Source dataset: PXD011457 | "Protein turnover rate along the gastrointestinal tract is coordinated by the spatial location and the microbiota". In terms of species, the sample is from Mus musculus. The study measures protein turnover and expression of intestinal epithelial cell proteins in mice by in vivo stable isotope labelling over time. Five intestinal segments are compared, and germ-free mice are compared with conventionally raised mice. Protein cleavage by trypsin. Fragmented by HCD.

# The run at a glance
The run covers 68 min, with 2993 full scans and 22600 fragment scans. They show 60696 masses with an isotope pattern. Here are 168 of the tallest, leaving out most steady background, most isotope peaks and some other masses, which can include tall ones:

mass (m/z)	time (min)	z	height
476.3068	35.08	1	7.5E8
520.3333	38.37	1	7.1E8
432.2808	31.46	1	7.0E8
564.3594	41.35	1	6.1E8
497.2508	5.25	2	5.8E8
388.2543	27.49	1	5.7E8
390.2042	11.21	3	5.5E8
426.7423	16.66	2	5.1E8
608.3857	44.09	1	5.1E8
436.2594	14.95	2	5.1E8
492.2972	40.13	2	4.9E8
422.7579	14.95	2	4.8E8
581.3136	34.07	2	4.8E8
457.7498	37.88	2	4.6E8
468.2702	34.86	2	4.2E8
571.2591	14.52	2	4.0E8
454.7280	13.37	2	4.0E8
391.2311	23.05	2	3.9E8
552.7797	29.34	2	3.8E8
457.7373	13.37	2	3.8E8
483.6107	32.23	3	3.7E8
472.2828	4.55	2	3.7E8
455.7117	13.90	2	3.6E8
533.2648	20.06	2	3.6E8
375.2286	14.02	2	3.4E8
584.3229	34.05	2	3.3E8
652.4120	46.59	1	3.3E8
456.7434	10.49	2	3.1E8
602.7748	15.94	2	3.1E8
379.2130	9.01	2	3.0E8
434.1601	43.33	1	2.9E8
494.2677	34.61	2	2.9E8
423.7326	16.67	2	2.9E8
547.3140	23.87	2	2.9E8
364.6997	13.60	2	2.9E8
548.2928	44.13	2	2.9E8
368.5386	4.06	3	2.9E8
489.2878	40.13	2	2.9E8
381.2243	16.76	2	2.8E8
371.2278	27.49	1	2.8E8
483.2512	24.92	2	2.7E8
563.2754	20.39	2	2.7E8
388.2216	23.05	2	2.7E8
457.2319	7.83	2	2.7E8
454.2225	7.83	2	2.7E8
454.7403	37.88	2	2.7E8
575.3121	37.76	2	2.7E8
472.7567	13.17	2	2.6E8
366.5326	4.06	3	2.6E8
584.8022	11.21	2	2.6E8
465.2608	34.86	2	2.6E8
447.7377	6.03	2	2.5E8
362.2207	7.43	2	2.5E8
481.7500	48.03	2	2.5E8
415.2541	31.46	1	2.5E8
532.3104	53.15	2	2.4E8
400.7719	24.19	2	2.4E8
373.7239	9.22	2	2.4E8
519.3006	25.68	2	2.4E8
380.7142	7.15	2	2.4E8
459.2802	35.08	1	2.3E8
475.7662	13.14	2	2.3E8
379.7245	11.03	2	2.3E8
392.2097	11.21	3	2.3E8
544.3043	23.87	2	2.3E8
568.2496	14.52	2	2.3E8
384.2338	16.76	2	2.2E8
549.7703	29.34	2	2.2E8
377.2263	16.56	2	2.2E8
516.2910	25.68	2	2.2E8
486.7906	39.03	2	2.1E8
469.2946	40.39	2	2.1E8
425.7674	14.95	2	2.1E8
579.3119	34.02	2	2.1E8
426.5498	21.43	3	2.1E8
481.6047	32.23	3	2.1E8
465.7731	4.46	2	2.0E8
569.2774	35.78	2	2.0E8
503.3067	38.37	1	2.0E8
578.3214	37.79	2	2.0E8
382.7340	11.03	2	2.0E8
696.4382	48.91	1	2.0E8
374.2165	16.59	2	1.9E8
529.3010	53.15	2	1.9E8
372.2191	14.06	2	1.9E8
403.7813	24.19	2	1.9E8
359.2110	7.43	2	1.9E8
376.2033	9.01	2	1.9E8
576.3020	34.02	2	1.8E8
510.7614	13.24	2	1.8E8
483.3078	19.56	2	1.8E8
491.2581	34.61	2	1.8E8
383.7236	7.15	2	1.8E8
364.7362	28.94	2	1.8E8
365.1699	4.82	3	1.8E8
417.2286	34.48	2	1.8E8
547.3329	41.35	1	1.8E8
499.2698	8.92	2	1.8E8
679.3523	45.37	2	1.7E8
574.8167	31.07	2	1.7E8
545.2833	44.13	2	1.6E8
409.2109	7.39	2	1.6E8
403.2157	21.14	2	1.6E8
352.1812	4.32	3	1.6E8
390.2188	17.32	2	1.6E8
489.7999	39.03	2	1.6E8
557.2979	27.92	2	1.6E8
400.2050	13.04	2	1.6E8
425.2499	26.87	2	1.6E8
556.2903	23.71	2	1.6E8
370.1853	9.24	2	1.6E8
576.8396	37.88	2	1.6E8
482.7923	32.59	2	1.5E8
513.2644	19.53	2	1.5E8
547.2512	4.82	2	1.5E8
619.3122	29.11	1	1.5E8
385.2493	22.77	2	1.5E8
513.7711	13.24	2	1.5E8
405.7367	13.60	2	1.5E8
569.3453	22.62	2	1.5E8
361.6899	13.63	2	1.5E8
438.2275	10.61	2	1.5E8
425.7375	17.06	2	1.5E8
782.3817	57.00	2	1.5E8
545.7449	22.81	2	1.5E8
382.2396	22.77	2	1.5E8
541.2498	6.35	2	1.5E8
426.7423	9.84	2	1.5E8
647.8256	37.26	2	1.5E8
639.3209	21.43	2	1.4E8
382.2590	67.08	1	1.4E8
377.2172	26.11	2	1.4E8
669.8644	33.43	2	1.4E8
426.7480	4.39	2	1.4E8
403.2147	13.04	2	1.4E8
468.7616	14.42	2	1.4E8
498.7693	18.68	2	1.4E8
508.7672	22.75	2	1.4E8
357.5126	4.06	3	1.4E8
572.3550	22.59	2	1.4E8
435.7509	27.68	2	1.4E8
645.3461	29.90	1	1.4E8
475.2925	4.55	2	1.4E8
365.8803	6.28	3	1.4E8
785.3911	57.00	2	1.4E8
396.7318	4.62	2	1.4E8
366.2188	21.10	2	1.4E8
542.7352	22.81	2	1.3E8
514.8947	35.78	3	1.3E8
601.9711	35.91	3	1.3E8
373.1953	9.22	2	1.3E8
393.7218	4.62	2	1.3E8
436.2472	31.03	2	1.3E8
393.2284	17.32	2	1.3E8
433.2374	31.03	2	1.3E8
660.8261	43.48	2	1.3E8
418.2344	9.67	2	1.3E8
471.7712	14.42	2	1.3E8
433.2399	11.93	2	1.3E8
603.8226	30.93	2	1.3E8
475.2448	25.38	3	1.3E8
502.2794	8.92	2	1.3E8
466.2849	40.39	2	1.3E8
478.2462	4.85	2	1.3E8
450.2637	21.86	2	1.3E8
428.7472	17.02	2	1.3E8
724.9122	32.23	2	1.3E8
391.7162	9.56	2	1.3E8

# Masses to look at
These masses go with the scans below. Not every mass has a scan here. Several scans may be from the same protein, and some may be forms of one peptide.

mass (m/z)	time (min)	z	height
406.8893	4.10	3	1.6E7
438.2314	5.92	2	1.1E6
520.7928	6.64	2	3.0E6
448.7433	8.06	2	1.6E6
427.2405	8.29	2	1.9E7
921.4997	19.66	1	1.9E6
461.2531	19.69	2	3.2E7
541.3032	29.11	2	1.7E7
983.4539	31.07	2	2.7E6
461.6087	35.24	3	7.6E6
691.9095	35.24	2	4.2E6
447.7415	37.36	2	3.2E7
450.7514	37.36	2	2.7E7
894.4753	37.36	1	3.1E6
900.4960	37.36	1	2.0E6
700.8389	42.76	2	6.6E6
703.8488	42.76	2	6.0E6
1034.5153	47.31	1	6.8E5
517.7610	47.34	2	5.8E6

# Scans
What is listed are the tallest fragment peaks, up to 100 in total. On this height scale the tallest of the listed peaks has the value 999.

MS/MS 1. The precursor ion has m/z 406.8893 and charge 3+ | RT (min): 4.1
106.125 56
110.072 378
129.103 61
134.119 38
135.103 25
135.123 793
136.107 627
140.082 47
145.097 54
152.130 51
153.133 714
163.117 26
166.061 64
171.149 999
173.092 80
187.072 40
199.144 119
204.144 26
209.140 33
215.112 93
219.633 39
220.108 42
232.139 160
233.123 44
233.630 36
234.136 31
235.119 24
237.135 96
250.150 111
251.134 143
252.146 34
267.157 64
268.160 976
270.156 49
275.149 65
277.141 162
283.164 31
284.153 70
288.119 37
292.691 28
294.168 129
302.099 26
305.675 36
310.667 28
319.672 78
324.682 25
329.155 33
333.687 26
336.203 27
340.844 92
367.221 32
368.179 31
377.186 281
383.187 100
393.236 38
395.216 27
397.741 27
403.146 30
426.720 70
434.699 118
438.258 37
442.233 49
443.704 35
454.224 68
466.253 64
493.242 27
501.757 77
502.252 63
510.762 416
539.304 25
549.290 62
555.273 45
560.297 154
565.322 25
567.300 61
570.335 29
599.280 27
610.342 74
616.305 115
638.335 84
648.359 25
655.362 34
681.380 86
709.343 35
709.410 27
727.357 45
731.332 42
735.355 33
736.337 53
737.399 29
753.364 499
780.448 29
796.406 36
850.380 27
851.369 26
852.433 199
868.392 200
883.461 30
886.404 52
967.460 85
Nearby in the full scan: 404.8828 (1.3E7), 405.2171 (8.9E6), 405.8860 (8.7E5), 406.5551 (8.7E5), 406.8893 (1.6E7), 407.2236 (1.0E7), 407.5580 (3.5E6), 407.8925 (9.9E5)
Peptide call: SLSQHVEAVDK[Label:13C(6)]
Chance of being right: 90%
Matched peaks: 110.07: H immonium, 135.12: y1-H2O, 136.11: y1-NH3, 153.13: y1, 219.63: y4++, 250.15: y2-H2O, 251.13: y2-NH3, 268.16: y2, 275.15: y5-H2O++, 277.14: b5++, 284.15: y5++, 324.68: y6-H2O++, 333.69: y6++, 426.72: b8++, 438.26: y4, 466.25: y8++, 549.29: y5-H2O, 567.30: y5, 648.36: y6-H2O, 852.43: b8

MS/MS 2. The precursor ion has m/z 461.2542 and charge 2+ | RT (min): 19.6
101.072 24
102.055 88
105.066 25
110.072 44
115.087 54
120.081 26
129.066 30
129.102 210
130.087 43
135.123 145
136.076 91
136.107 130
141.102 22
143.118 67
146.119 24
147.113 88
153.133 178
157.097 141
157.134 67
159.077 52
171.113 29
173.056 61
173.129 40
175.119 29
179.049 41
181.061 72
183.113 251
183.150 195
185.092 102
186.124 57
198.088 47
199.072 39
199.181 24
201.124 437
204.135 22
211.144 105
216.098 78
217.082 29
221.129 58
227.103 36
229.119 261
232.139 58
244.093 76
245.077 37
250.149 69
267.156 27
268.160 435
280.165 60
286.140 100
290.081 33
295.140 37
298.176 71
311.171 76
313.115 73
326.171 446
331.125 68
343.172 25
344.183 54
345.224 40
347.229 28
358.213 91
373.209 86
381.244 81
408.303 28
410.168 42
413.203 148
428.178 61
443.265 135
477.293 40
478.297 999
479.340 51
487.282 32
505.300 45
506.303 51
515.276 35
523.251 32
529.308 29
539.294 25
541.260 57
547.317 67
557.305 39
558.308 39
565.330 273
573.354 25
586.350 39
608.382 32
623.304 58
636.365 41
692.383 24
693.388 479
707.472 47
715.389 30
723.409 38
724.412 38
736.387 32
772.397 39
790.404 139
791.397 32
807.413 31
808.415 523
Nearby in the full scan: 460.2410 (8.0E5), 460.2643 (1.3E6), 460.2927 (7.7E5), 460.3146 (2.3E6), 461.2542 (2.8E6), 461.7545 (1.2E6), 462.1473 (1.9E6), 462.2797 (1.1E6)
Peptide call: IDGASPLDK[Label:13C(6)]
Chance of being right: 99%
Matched peaks: 101.07: int(GA-CO), 129.07: int(GA), 135.12: y1-H2O, 136.11: y1-NH3, 153.13: y1, 157.10: int(SP-CO), 159.08: int(AS), 173.06: int(DG), 183.15: int(PL-CO), 185.09: int(SP), 198.09: int(GAS-H2O), 201.12: a2, 211.14: int(PL), 216.10: int(GAS), 229.12: b2, 244.09: int(DGA), 250.15: y2-H2O, 268.16: y2, 280.17: int(SPL-H2O), 286.14: b3, 298.18: int(SPL), 326.17: int(PLD), 331.13: int(DGAS), 381.24: y3, 413.20: int(SPLD), 478.30: y4, 523.25: b6-H2O, 541.26: b6, 547.32: y5-H2O, 565.33: y5, 636.37: y6, 693.39: y7, 790.40: y8-H2O, 808.42: y8

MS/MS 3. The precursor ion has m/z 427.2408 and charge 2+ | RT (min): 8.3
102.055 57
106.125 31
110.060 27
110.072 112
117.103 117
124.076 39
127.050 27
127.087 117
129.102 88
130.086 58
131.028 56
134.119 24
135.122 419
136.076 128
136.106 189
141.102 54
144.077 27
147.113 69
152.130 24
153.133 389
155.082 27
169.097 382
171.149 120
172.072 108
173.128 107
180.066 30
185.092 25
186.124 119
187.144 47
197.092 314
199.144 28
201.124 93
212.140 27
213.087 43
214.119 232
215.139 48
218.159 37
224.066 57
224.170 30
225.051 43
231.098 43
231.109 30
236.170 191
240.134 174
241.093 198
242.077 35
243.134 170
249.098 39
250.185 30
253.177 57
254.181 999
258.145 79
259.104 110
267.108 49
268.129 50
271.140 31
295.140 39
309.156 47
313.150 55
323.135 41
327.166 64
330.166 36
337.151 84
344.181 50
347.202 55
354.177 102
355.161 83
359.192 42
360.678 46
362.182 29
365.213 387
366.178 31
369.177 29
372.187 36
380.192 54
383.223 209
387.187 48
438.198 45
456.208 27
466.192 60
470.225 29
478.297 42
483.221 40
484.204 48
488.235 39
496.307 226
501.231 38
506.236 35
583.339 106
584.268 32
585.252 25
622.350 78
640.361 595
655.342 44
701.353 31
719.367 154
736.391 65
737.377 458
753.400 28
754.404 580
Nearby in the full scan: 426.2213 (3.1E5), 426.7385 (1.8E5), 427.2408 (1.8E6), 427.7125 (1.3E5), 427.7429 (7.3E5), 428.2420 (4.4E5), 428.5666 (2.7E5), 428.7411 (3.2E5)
Peptide call: VNGSLETK[Label:13C(6)]
Chance of being right: 99%
Matched peaks: 102.06: E immonium, 135.12: y1-H2O, 136.11: y1-NH3, 144.08: int(NG-CO), 153.13: y1, 172.07: int(NG), 173.13: int(SL-CO), 186.12: a2, 197.09: b2-NH3, 201.12: int(SL), 213.09: int(ET-H2O), 214.12: b2, 215.14: int(LE-CO), 231.10: int(ET), 236.17: y2-H2O, 240.13: int(GSL-H2O), 241.09: int(NGS-H2O), 243.13: int(LE), 254.18: y2, 258.15: int(GSL), 259.10: int(NGS), 271.14: b3, 330.17: int(SLE), 344.18: int(LET), 365.21: y3-H2O, 372.19: int(NGSL), 383.22: y3, 387.19: int(GSLE), 478.30: y4-H2O, 496.31: y4, 583.34: y5, 622.35: y6-H2O, 640.36: y6, 701.35: b7, 736.39: y7-H2O, 737.38: y7-NH3, 754.40: y7

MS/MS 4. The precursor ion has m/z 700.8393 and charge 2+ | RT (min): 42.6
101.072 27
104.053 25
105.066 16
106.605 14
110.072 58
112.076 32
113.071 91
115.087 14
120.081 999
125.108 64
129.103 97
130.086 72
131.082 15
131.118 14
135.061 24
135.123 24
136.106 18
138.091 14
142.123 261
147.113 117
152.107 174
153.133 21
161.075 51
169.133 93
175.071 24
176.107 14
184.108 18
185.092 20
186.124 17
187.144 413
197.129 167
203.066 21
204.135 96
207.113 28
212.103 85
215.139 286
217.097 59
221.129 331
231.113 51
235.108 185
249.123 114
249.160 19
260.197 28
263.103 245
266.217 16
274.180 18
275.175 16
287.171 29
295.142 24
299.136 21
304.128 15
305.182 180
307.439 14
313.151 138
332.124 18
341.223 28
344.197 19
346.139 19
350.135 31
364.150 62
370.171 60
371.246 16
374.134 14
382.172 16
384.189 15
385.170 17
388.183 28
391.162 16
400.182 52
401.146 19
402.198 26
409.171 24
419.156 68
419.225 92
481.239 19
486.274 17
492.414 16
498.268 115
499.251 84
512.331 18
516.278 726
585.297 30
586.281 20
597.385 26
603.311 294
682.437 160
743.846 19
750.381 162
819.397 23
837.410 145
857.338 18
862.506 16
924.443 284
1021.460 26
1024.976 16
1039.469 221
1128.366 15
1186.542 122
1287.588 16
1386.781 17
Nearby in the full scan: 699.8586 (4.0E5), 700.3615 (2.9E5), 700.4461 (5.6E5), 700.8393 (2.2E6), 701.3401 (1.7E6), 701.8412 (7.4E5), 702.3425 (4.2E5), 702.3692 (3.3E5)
Peptide call: LTFDSSFSPNTGK
Chance of being right: 99%
Matched peaks: 120.08: F immonium, 129.10: y1-H2O, 130.09: y1-NH3, 147.11: y1, 175.07: int(SS), 184.11: int(PN-CO), 185.09: int(SP), 186.12: y2-H2O, 187.14: a2, 197.13: b2-H2O, 203.07: int(DS), 204.14: y2, 207.11: int(SF-CO), 212.10: int(PN), 215.14: b2, 217.10: int(SF-H2O), 221.13: int(TF-CO), 231.11: int(TF-H2O), 235.11: int(SF), 249.12: int(TF), 263.10: int(FD), 287.17: y3-H2O, 295.14: int(PNT-H2O), 299.14: int(SPN), 305.18: y3, 313.15: int(PNT), 332.12: int(FDS-H2O), 344.20: b3-H2O, 346.14: int(TFD-H2O), 350.14: int(FDS), 364.15: int(TFD), 370.17: int(PNTG), 400.18: int(SPNT), 402.20: y4-NH3, 409.17: int(SSFS), 419.23: y4, 498.27: y5-H2O, 499.25: y5-NH3, 516.28: y5, 585.30: y6-H2O, 586.28: y6-NH3, 603.31: y6, 750.38: y7, 819.40: y8-H2O, 837.41: y8, 924.44: y9, 1021.46: y10-H2O, 1039.47: y10, 1186.54: y11, 1287.59: y12

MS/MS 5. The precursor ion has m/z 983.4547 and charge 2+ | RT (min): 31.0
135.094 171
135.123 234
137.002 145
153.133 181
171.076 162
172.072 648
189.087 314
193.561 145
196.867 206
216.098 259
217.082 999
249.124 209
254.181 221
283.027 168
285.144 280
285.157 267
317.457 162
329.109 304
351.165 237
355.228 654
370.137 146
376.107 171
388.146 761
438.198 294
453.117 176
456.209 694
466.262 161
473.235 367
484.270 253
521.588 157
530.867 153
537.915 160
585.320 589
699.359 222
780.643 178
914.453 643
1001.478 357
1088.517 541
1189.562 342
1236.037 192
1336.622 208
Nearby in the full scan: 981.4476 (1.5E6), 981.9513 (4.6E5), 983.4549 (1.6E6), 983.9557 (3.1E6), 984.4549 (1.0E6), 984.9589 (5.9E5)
Peptide call: SENGLEFTSSGSANTETTK[Label:13C(6)]
Chance of being right: 99%
Matched peaks: 135.12: y1-H2O, 153.13: y1, 172.07: int(NG), 189.09: a2, 216.10: int(NT), 217.08: b2, 249.12: int(FT), 254.18: y2, 285.16: int(NGL), 355.23: y3, 370.14: b4-H2O, 388.15: b4, 466.26: y4-H2O, 484.27: y4, 585.32: y5, 699.36: y6, 914.45: y9, 1001.48: y10, 1088.52: y11, 1189.56: y12, 1336.62: y13

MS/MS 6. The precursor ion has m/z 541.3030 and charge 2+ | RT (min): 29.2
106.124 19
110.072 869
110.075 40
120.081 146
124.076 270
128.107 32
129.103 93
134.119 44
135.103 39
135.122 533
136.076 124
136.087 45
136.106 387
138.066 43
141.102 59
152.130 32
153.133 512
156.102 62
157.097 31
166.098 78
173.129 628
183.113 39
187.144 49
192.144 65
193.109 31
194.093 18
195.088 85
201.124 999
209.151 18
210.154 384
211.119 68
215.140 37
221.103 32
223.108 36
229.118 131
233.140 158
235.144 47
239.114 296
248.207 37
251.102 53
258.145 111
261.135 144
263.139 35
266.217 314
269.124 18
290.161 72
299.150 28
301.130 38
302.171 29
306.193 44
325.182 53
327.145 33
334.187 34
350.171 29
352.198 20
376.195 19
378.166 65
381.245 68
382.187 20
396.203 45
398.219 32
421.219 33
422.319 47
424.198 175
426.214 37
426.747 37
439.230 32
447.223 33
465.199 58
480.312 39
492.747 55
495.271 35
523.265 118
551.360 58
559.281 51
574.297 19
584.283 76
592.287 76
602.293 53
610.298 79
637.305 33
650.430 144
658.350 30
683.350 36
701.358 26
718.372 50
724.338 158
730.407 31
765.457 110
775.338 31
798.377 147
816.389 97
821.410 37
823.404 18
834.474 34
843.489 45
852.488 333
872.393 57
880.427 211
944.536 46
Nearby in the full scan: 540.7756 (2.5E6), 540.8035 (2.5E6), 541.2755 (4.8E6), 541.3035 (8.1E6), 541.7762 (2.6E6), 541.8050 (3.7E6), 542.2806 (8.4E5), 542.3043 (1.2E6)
Peptide call: HTQRVRER
Chance of being right: 25%
Matched peaks: 110.07: H immonium, 211.12: a2, 221.10: b2-H2O, 239.11: b2, 523.27: b4, 843.49: y6, 944.54: y7

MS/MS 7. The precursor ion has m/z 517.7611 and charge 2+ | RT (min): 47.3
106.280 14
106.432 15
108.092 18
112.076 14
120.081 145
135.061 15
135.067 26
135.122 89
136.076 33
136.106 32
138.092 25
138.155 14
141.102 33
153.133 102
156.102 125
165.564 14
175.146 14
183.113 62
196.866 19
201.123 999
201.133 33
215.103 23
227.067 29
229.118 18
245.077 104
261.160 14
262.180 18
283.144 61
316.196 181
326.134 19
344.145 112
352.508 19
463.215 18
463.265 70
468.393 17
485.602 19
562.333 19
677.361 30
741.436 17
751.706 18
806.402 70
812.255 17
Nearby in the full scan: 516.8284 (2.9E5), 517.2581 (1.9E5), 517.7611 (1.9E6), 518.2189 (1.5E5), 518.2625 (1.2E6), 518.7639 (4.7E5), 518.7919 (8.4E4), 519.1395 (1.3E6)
Peptide call: DIEDVFYK[Label:13C(6)]
Chance of being right: 99%
Matched peaks: 120.08: F immonium, 135.12: y1-H2O, 136.08: Y immonium, 136.11: y1-NH3, 153.13: y1, 201.12: a2, 215.10: int(DV), 227.07: int(ED-H2O), 229.12: b2, 245.08: int(ED), 316.20: y2, 326.13: int(EDV-H2O), 344.15: int(EDV), 463.27: y3, 562.33: y4, 677.36: y5, 806.40: y6

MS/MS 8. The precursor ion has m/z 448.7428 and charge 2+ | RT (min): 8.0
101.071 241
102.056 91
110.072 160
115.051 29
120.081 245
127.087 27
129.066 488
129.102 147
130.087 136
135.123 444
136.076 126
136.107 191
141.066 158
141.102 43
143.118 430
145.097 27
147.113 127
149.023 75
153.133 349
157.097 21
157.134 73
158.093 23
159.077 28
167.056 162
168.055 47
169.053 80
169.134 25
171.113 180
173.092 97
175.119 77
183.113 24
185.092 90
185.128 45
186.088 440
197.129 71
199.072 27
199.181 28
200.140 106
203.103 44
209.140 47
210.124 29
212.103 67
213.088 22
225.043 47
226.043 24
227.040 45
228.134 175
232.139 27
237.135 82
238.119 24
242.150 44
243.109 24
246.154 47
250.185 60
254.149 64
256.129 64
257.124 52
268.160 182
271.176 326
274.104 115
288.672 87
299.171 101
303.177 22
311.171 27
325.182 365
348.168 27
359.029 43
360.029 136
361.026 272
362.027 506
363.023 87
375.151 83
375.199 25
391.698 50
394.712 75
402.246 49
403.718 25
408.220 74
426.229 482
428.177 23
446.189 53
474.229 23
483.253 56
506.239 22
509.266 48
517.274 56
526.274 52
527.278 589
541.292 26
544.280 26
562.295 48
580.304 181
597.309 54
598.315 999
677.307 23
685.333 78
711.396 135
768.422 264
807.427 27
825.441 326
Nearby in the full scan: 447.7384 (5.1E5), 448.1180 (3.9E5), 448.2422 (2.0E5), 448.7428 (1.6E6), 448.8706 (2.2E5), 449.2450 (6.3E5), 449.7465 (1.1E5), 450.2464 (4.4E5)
Peptide call: AGGLATTGDK[Label:13C(6)]
Chance of being right: 99%
Matched peaks: 101.07: a2, 115.05: int(GG), 129.07: b2, 135.12: y1-H2O, 136.11: y1-NH3, 141.07: int(TG-H2O), 143.12: int(GL-CO), 145.10: int(AT-CO), 153.13: y1, 157.13: int(LA-CO), 158.09: a3, 159.08: int(TG), 171.11: int(GL), 173.09: int(AT), 185.09: int(TT-H2O), 185.13: int(LA), 186.09: b3, 203.10: int(TT), 228.13: int(GGL), 242.15: int(GLA), 268.16: y2, 271.18: a4, 274.10: int(TGD), 299.17: b4, 325.18: y3, 375.15: int(TTGD), 408.22: y4-H2O, 426.23: y4, 509.27: y5-H2O, 527.28: y5, 580.30: y6-H2O, 598.32: y6, 711.40: y7, 768.42: y8, 807.43: y9-H2O, 825.44: y9

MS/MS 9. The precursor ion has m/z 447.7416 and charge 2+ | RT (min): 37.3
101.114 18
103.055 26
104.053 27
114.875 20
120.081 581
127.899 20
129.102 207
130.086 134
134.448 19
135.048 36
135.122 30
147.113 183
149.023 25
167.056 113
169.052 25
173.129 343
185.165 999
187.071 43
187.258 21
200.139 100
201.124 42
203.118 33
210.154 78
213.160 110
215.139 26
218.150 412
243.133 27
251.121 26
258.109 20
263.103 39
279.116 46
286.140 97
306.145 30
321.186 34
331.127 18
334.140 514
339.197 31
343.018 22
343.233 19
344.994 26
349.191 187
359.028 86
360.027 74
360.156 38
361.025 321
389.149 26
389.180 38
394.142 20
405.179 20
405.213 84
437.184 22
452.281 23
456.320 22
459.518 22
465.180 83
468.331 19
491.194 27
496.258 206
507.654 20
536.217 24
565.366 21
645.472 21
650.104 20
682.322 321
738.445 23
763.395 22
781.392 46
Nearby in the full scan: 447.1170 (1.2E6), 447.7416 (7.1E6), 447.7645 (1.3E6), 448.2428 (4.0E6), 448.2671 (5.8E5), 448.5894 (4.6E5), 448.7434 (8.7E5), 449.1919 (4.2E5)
Peptide call: LVADFMAK
Chance of being right: 99%
Matched peaks: 104.05: M immonium, 120.08: F immonium, 129.10: y1-H2O, 130.09: y1-NH3, 147.11: y1, 185.17: a2, 187.07: int(AD), 200.14: y2-H2O, 201.12: y2-NH3, 213.16: b2, 218.15: y2, 251.12: int(FM-CO), 263.10: int(DF), 279.12: int(FM), 286.14: int(VAD), 306.15: y5++, 334.14: int(ADF), 349.19: y3, 394.14: int(DFM), 465.18: int(ADFM), 496.26: y4, 682.32: y6, 781.39: y7

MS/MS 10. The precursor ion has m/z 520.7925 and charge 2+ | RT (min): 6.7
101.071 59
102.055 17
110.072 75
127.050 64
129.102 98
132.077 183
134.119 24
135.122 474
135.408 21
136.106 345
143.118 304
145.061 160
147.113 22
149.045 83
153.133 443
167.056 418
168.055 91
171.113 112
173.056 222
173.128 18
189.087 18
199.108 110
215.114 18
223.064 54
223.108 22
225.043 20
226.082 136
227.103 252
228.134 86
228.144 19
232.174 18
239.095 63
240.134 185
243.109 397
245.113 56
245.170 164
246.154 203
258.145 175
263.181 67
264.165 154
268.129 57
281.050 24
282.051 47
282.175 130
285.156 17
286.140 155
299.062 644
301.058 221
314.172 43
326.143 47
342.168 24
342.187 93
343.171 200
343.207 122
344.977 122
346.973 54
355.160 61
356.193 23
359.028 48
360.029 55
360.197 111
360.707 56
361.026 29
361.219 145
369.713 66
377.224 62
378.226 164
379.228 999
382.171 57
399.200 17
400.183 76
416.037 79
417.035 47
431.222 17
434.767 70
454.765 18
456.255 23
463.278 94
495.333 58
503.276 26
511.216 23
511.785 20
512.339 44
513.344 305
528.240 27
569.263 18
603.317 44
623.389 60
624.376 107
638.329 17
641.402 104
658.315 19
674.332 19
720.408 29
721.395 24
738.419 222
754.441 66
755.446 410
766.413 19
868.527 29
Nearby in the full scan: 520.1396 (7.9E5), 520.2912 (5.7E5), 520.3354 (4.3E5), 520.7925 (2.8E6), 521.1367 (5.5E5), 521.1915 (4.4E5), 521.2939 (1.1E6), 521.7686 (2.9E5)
Peptide call: DGLNQK[Label:13C(6)]PEK[Label:13C(6)]
Chance of being right: 99%
Matched peaks: 101.07: Q immonium, 102.06: E immonium, 135.12: y1-H2O, 136.11: y1-NH3, 143.12: int(GL-CO), 145.06: a2, 153.13: y1, 171.11: int(GL), 173.06: b2, 199.11: int(PE-CO), 215.11: int(NQ-CO), 227.10: int(PE), 228.13: int(LN), 232.17: int(K[Label:13C(6)]P), 243.11: int(NQ), 258.15: a3, 263.18: int(QK[Label:13C(6)]), 264.17: y2-H2O, 268.13: b3-H2O, 282.18: y2, 285.16: int(GLN), 286.14: b3, 356.19: int(LNQ), 361.22: y3-H2O, 369.71: y6-NH3++, 377.22: int(NQK[Label:13C(6)]), 378.23: y6++, 379.23: y3, 382.17: b4-H2O, 400.18: b4, 434.77: y7++, 454.77: y8-NH3++, 463.28: y8++, 495.33: y4-H2O, 511.22: b5-NH3, 511.79: precursor-H2O++, 513.34: y4, 528.24: b5, 623.39: y5-H2O, 624.38: y5-NH3, 641.40: y5, 738.42: y6-NH3, 755.45: y6, 868.53: y7

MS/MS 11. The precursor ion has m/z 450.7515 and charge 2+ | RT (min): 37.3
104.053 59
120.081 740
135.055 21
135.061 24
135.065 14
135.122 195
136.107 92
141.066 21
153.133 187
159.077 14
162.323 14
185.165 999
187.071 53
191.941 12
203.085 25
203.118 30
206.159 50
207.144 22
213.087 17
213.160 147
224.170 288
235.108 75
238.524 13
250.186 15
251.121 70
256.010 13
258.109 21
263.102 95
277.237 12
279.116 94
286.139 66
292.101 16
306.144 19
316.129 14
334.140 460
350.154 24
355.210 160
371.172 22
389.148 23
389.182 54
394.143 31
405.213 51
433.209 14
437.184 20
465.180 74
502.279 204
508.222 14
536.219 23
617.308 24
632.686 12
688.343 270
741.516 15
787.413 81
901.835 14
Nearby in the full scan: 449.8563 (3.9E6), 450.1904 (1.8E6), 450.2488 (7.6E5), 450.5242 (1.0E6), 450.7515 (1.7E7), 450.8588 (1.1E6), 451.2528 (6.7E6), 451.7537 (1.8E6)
Relative to scan 9, this peptide measures about 6.02 Da heavier. Recurring here: scan 9's b2. Shifted by that mass: that scan's y1 to 153.13, y2 to 224.17, y3 to 355.21, y4 to 502.28, y6 to 688.34.
Peptide call: LVADFMAK[Label:13C(6)]
Chance of being right: 99%
Matched peaks: 104.05: M immonium, 120.08: F immonium, 135.12: y1-H2O, 136.11: y1-NH3, 153.13: y1, 159.08: int(AD-CO), 185.17: a2, 187.07: int(AD), 203.09: int(MA), 206.16: y2-H2O, 207.14: y2-NH3, 213.16: b2, 224.17: y2, 235.11: int(DF-CO), 251.12: int(FM-CO), 263.10: int(DF), 279.12: int(FM), 286.14: int(VAD), 334.14: int(ADF), 350.15: int(FMA), 355.21: y3, 394.14: int(DFM), 433.21: int(VADF), 465.18: int(ADFM), 502.28: y4, 617.31: y5, 688.34: y6, 787.41: y7

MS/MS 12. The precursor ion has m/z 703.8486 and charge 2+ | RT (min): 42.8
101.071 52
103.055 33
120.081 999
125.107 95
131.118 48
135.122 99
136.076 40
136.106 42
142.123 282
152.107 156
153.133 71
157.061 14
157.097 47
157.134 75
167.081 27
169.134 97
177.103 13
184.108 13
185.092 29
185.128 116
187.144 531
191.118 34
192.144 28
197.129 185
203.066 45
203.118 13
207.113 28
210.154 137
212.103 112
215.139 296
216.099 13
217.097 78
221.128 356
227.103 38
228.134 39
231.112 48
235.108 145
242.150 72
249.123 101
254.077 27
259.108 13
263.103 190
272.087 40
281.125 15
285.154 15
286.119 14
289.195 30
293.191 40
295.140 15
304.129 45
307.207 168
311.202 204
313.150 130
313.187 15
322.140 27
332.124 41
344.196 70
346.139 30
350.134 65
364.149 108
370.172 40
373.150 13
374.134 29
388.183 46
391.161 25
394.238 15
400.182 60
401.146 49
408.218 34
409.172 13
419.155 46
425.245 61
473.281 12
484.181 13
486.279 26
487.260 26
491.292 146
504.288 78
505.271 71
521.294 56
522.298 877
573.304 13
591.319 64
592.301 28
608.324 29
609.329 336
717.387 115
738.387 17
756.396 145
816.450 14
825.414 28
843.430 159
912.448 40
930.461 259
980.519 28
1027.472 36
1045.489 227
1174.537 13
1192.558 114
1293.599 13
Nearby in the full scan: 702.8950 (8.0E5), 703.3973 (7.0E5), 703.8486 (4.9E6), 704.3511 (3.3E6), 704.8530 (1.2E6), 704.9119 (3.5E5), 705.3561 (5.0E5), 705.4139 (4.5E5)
Relative to scan 4, the neutral mass is about 6.02 Da heavier. Recurring here: scan 4's b2. Shifted by that mass: scan 4's y1 to 153.13, y2 to 210.15, y3 to 311.20, y4 to 425.25, y5 to 522.30.
Peptide call: LTFDSSFSPNTGK[Label:13C(6)]
Chance of being right: 99%
Matched peaks: 120.08: F immonium, 135.12: y1-H2O, 136.11: y1-NH3, 153.13: y1, 157.10: int(SP-CO), 167.08: int(SP-H2O), 184.11: int(PN-CO), 185.09: int(SP), 187.14: a2, 192.14: y2-H2O, 197.13: b2-H2O, 203.07: int(DS), 207.11: int(SF-CO), 210.15: y2, 212.10: int(PN), 215.14: b2, 216.10: int(NT), 217.10: int(SF-H2O), 221.13: int(TF-CO), 231.11: int(TF-H2O), 235.11: int(SF), 249.12: int(TF), 263.10: int(FD), 293.19: y3-H2O, 295.14: int(PNT-H2O), 304.13: int(SSF-H2O), 311.20: y3, 313.15: int(PNT), 322.14: int(SSF), 332.12: int(FDS-H2O), 344.20: b3-H2O, 346.14: int(TFD-H2O), 350.13: int(FDS), 364.15: int(TFD), 370.17: int(PNTG), 400.18: int(SPNT), 408.22: y4-NH3, 409.17: int(SSFS), 425.25: y4, 504.29: y5-H2O, 505.27: y5-NH3, 522.30: y5, 591.32: y6-H2O, 592.30: y6-NH3, 609.33: y6, 738.39: y7-H2O, 756.40: y7, 825.41: y8-H2O, 843.43: y8, 912.45: y9-H2O, 930.46: y9, 1027.47: y10-H2O, 1045.49: y10, 1174.54: y11-H2O, 1192.56: y11, 1293.60: y12

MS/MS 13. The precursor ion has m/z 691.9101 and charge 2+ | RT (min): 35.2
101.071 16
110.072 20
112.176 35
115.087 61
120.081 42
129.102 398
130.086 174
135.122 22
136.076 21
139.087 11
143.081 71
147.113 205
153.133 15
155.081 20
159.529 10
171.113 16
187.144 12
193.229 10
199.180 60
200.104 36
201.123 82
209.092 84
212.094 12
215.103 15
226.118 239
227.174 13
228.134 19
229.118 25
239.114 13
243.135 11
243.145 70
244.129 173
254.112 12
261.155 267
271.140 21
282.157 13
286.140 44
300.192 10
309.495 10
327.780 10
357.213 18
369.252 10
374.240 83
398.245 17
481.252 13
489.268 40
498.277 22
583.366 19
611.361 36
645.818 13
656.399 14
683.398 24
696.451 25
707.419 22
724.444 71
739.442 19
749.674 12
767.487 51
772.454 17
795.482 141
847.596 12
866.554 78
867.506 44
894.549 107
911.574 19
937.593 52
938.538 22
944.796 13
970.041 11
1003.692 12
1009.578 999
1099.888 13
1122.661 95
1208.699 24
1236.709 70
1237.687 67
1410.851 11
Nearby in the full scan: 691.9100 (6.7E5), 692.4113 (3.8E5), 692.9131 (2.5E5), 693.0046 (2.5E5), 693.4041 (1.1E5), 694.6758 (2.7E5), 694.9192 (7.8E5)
Peptide call: AAGAARIIAVDINK
Chance of being right: 99%
Matched peaks: 115.09: a2, 129.10: y1-H2O, 130.09: y1-NH3, 143.08: b2, 147.11: y1, 171.11: int(AV), 199.18: int(II-CO), 200.10: b3, 201.12: int(DI-CO), 215.10: int(VD), 227.17: int(II), 228.13: int(IN), 229.12: int(DI), 243.15: y2-H2O, 244.13: y2-NH3, 261.16: y2, 271.14: b4, 286.14: int(AVD), 357.21: y3-NH3, 374.24: y3, 398.25: b9++, 481.25: b6-NH3, 489.27: y4, 498.28: b6, 583.37: a7, 611.36: b7, 683.40: precursor-NH3++, 696.45: a8, 707.42: b8-NH3, 724.44: b8, 767.49: a9, 772.45: y7, 795.48: b9, 866.55: a10, 894.55: b10, 1009.58: b11, 1122.66: b12, 1236.71: b13

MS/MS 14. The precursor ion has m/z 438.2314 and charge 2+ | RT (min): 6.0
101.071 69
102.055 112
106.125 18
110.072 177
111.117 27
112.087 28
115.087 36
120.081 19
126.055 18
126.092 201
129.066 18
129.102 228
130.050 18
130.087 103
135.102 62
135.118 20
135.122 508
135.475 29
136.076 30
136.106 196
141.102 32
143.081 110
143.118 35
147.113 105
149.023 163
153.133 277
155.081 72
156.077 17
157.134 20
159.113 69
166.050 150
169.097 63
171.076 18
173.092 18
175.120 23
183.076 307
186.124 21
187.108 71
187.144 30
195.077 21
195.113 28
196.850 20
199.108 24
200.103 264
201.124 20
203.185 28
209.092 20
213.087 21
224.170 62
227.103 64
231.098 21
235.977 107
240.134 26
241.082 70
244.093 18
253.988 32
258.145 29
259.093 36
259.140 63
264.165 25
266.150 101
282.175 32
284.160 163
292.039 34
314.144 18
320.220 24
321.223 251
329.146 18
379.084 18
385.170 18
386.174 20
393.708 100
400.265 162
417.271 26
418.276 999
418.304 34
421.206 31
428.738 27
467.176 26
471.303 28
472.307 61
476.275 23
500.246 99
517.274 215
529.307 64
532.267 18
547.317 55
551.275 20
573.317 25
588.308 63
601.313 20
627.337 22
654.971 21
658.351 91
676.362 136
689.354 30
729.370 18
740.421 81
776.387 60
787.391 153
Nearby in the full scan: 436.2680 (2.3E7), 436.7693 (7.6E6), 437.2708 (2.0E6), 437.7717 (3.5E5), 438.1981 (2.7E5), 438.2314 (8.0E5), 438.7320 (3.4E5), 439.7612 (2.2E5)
Peptide call: AQEEPPAK[Label:13C(6)]
Chance of being right: 99%
Matched peaks: 101.07: Q immonium, 102.06: E immonium, 135.12: y1-H2O, 136.11: y1-NH3, 153.13: y1, 183.08: b2-NH3, 200.10: b2, 224.17: y2, 266.15: int(PPA), 321.22: y3, 329.15: b3, 393.71: y7-H2O++, 400.27: y4-H2O, 418.28: y4, 529.31: y5-H2O, 547.32: y5, 658.35: y6-H2O, 676.36: y6, 787.39: y7-NH3

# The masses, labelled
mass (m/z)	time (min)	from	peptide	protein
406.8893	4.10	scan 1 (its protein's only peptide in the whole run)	SLSQHVEAVDK[Label:13C(6)]	Cdr2l (rests on one peptide)
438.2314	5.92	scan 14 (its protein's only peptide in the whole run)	AQEEPPAK[Label:13C(6)]	Acin1 (rests on one peptide)
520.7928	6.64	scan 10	DGLNQK[Label:13C(6)]PEK[Label:13C(6)]	Slc15a1
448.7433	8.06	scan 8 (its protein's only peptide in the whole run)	AGGLATTGDK[Label:13C(6)]	Fbp1 (rests on one peptide)
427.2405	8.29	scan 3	VNGSLETK[Label:13C(6)]	Vdac1
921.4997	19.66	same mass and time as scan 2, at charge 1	IDGASPLDK[Label:13C(6)]	Adh1
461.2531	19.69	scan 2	IDGASPLDK[Label:13C(6)]	Adh1
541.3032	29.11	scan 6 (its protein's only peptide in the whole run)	HTQRVRER (only a guess)	Wac, if the peptide is right (rests on one peptide)
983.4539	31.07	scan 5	SENGLEFTSSGSANTETTK[Label:13C(6)]	Vdac1
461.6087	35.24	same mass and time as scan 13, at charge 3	AAGAARIIAVDINK	Adh1
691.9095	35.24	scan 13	AAGAARIIAVDINK	Adh1
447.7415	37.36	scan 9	LVADFMAK	Adh1
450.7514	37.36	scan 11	LVADFMAK[Label:13C(6)]	Adh1
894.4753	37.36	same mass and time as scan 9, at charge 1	LVADFMAK	Adh1
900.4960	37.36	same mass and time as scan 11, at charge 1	LVADFMAK[Label:13C(6)]	Adh1
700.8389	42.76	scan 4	LTFDSSFSPNTGK	Vdac1
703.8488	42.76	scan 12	LTFDSSFSPNTGK[Label:13C(6)]	Vdac1
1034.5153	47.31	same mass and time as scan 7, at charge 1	DIEDVFYK[Label:13C(6)]	Srsf1
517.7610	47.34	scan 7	DIEDVFYK[Label:13C(6)]	Srsf1

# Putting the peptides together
- Scans 2, 9, 11 and 13: 3 peptides of Alcohol dehydrogenase 1 (Adh1, P00329). These scans cover residues 161-169, 214-227 and 332-339 of its 375 residues.
- Scans 3, 4, 5 and 12: 3 peptides of Non-selective voltage-gated ion channel VDAC1 (Vdac1, Q60932). These scans cover residues 48-74 and 110-122 of its 296 residues.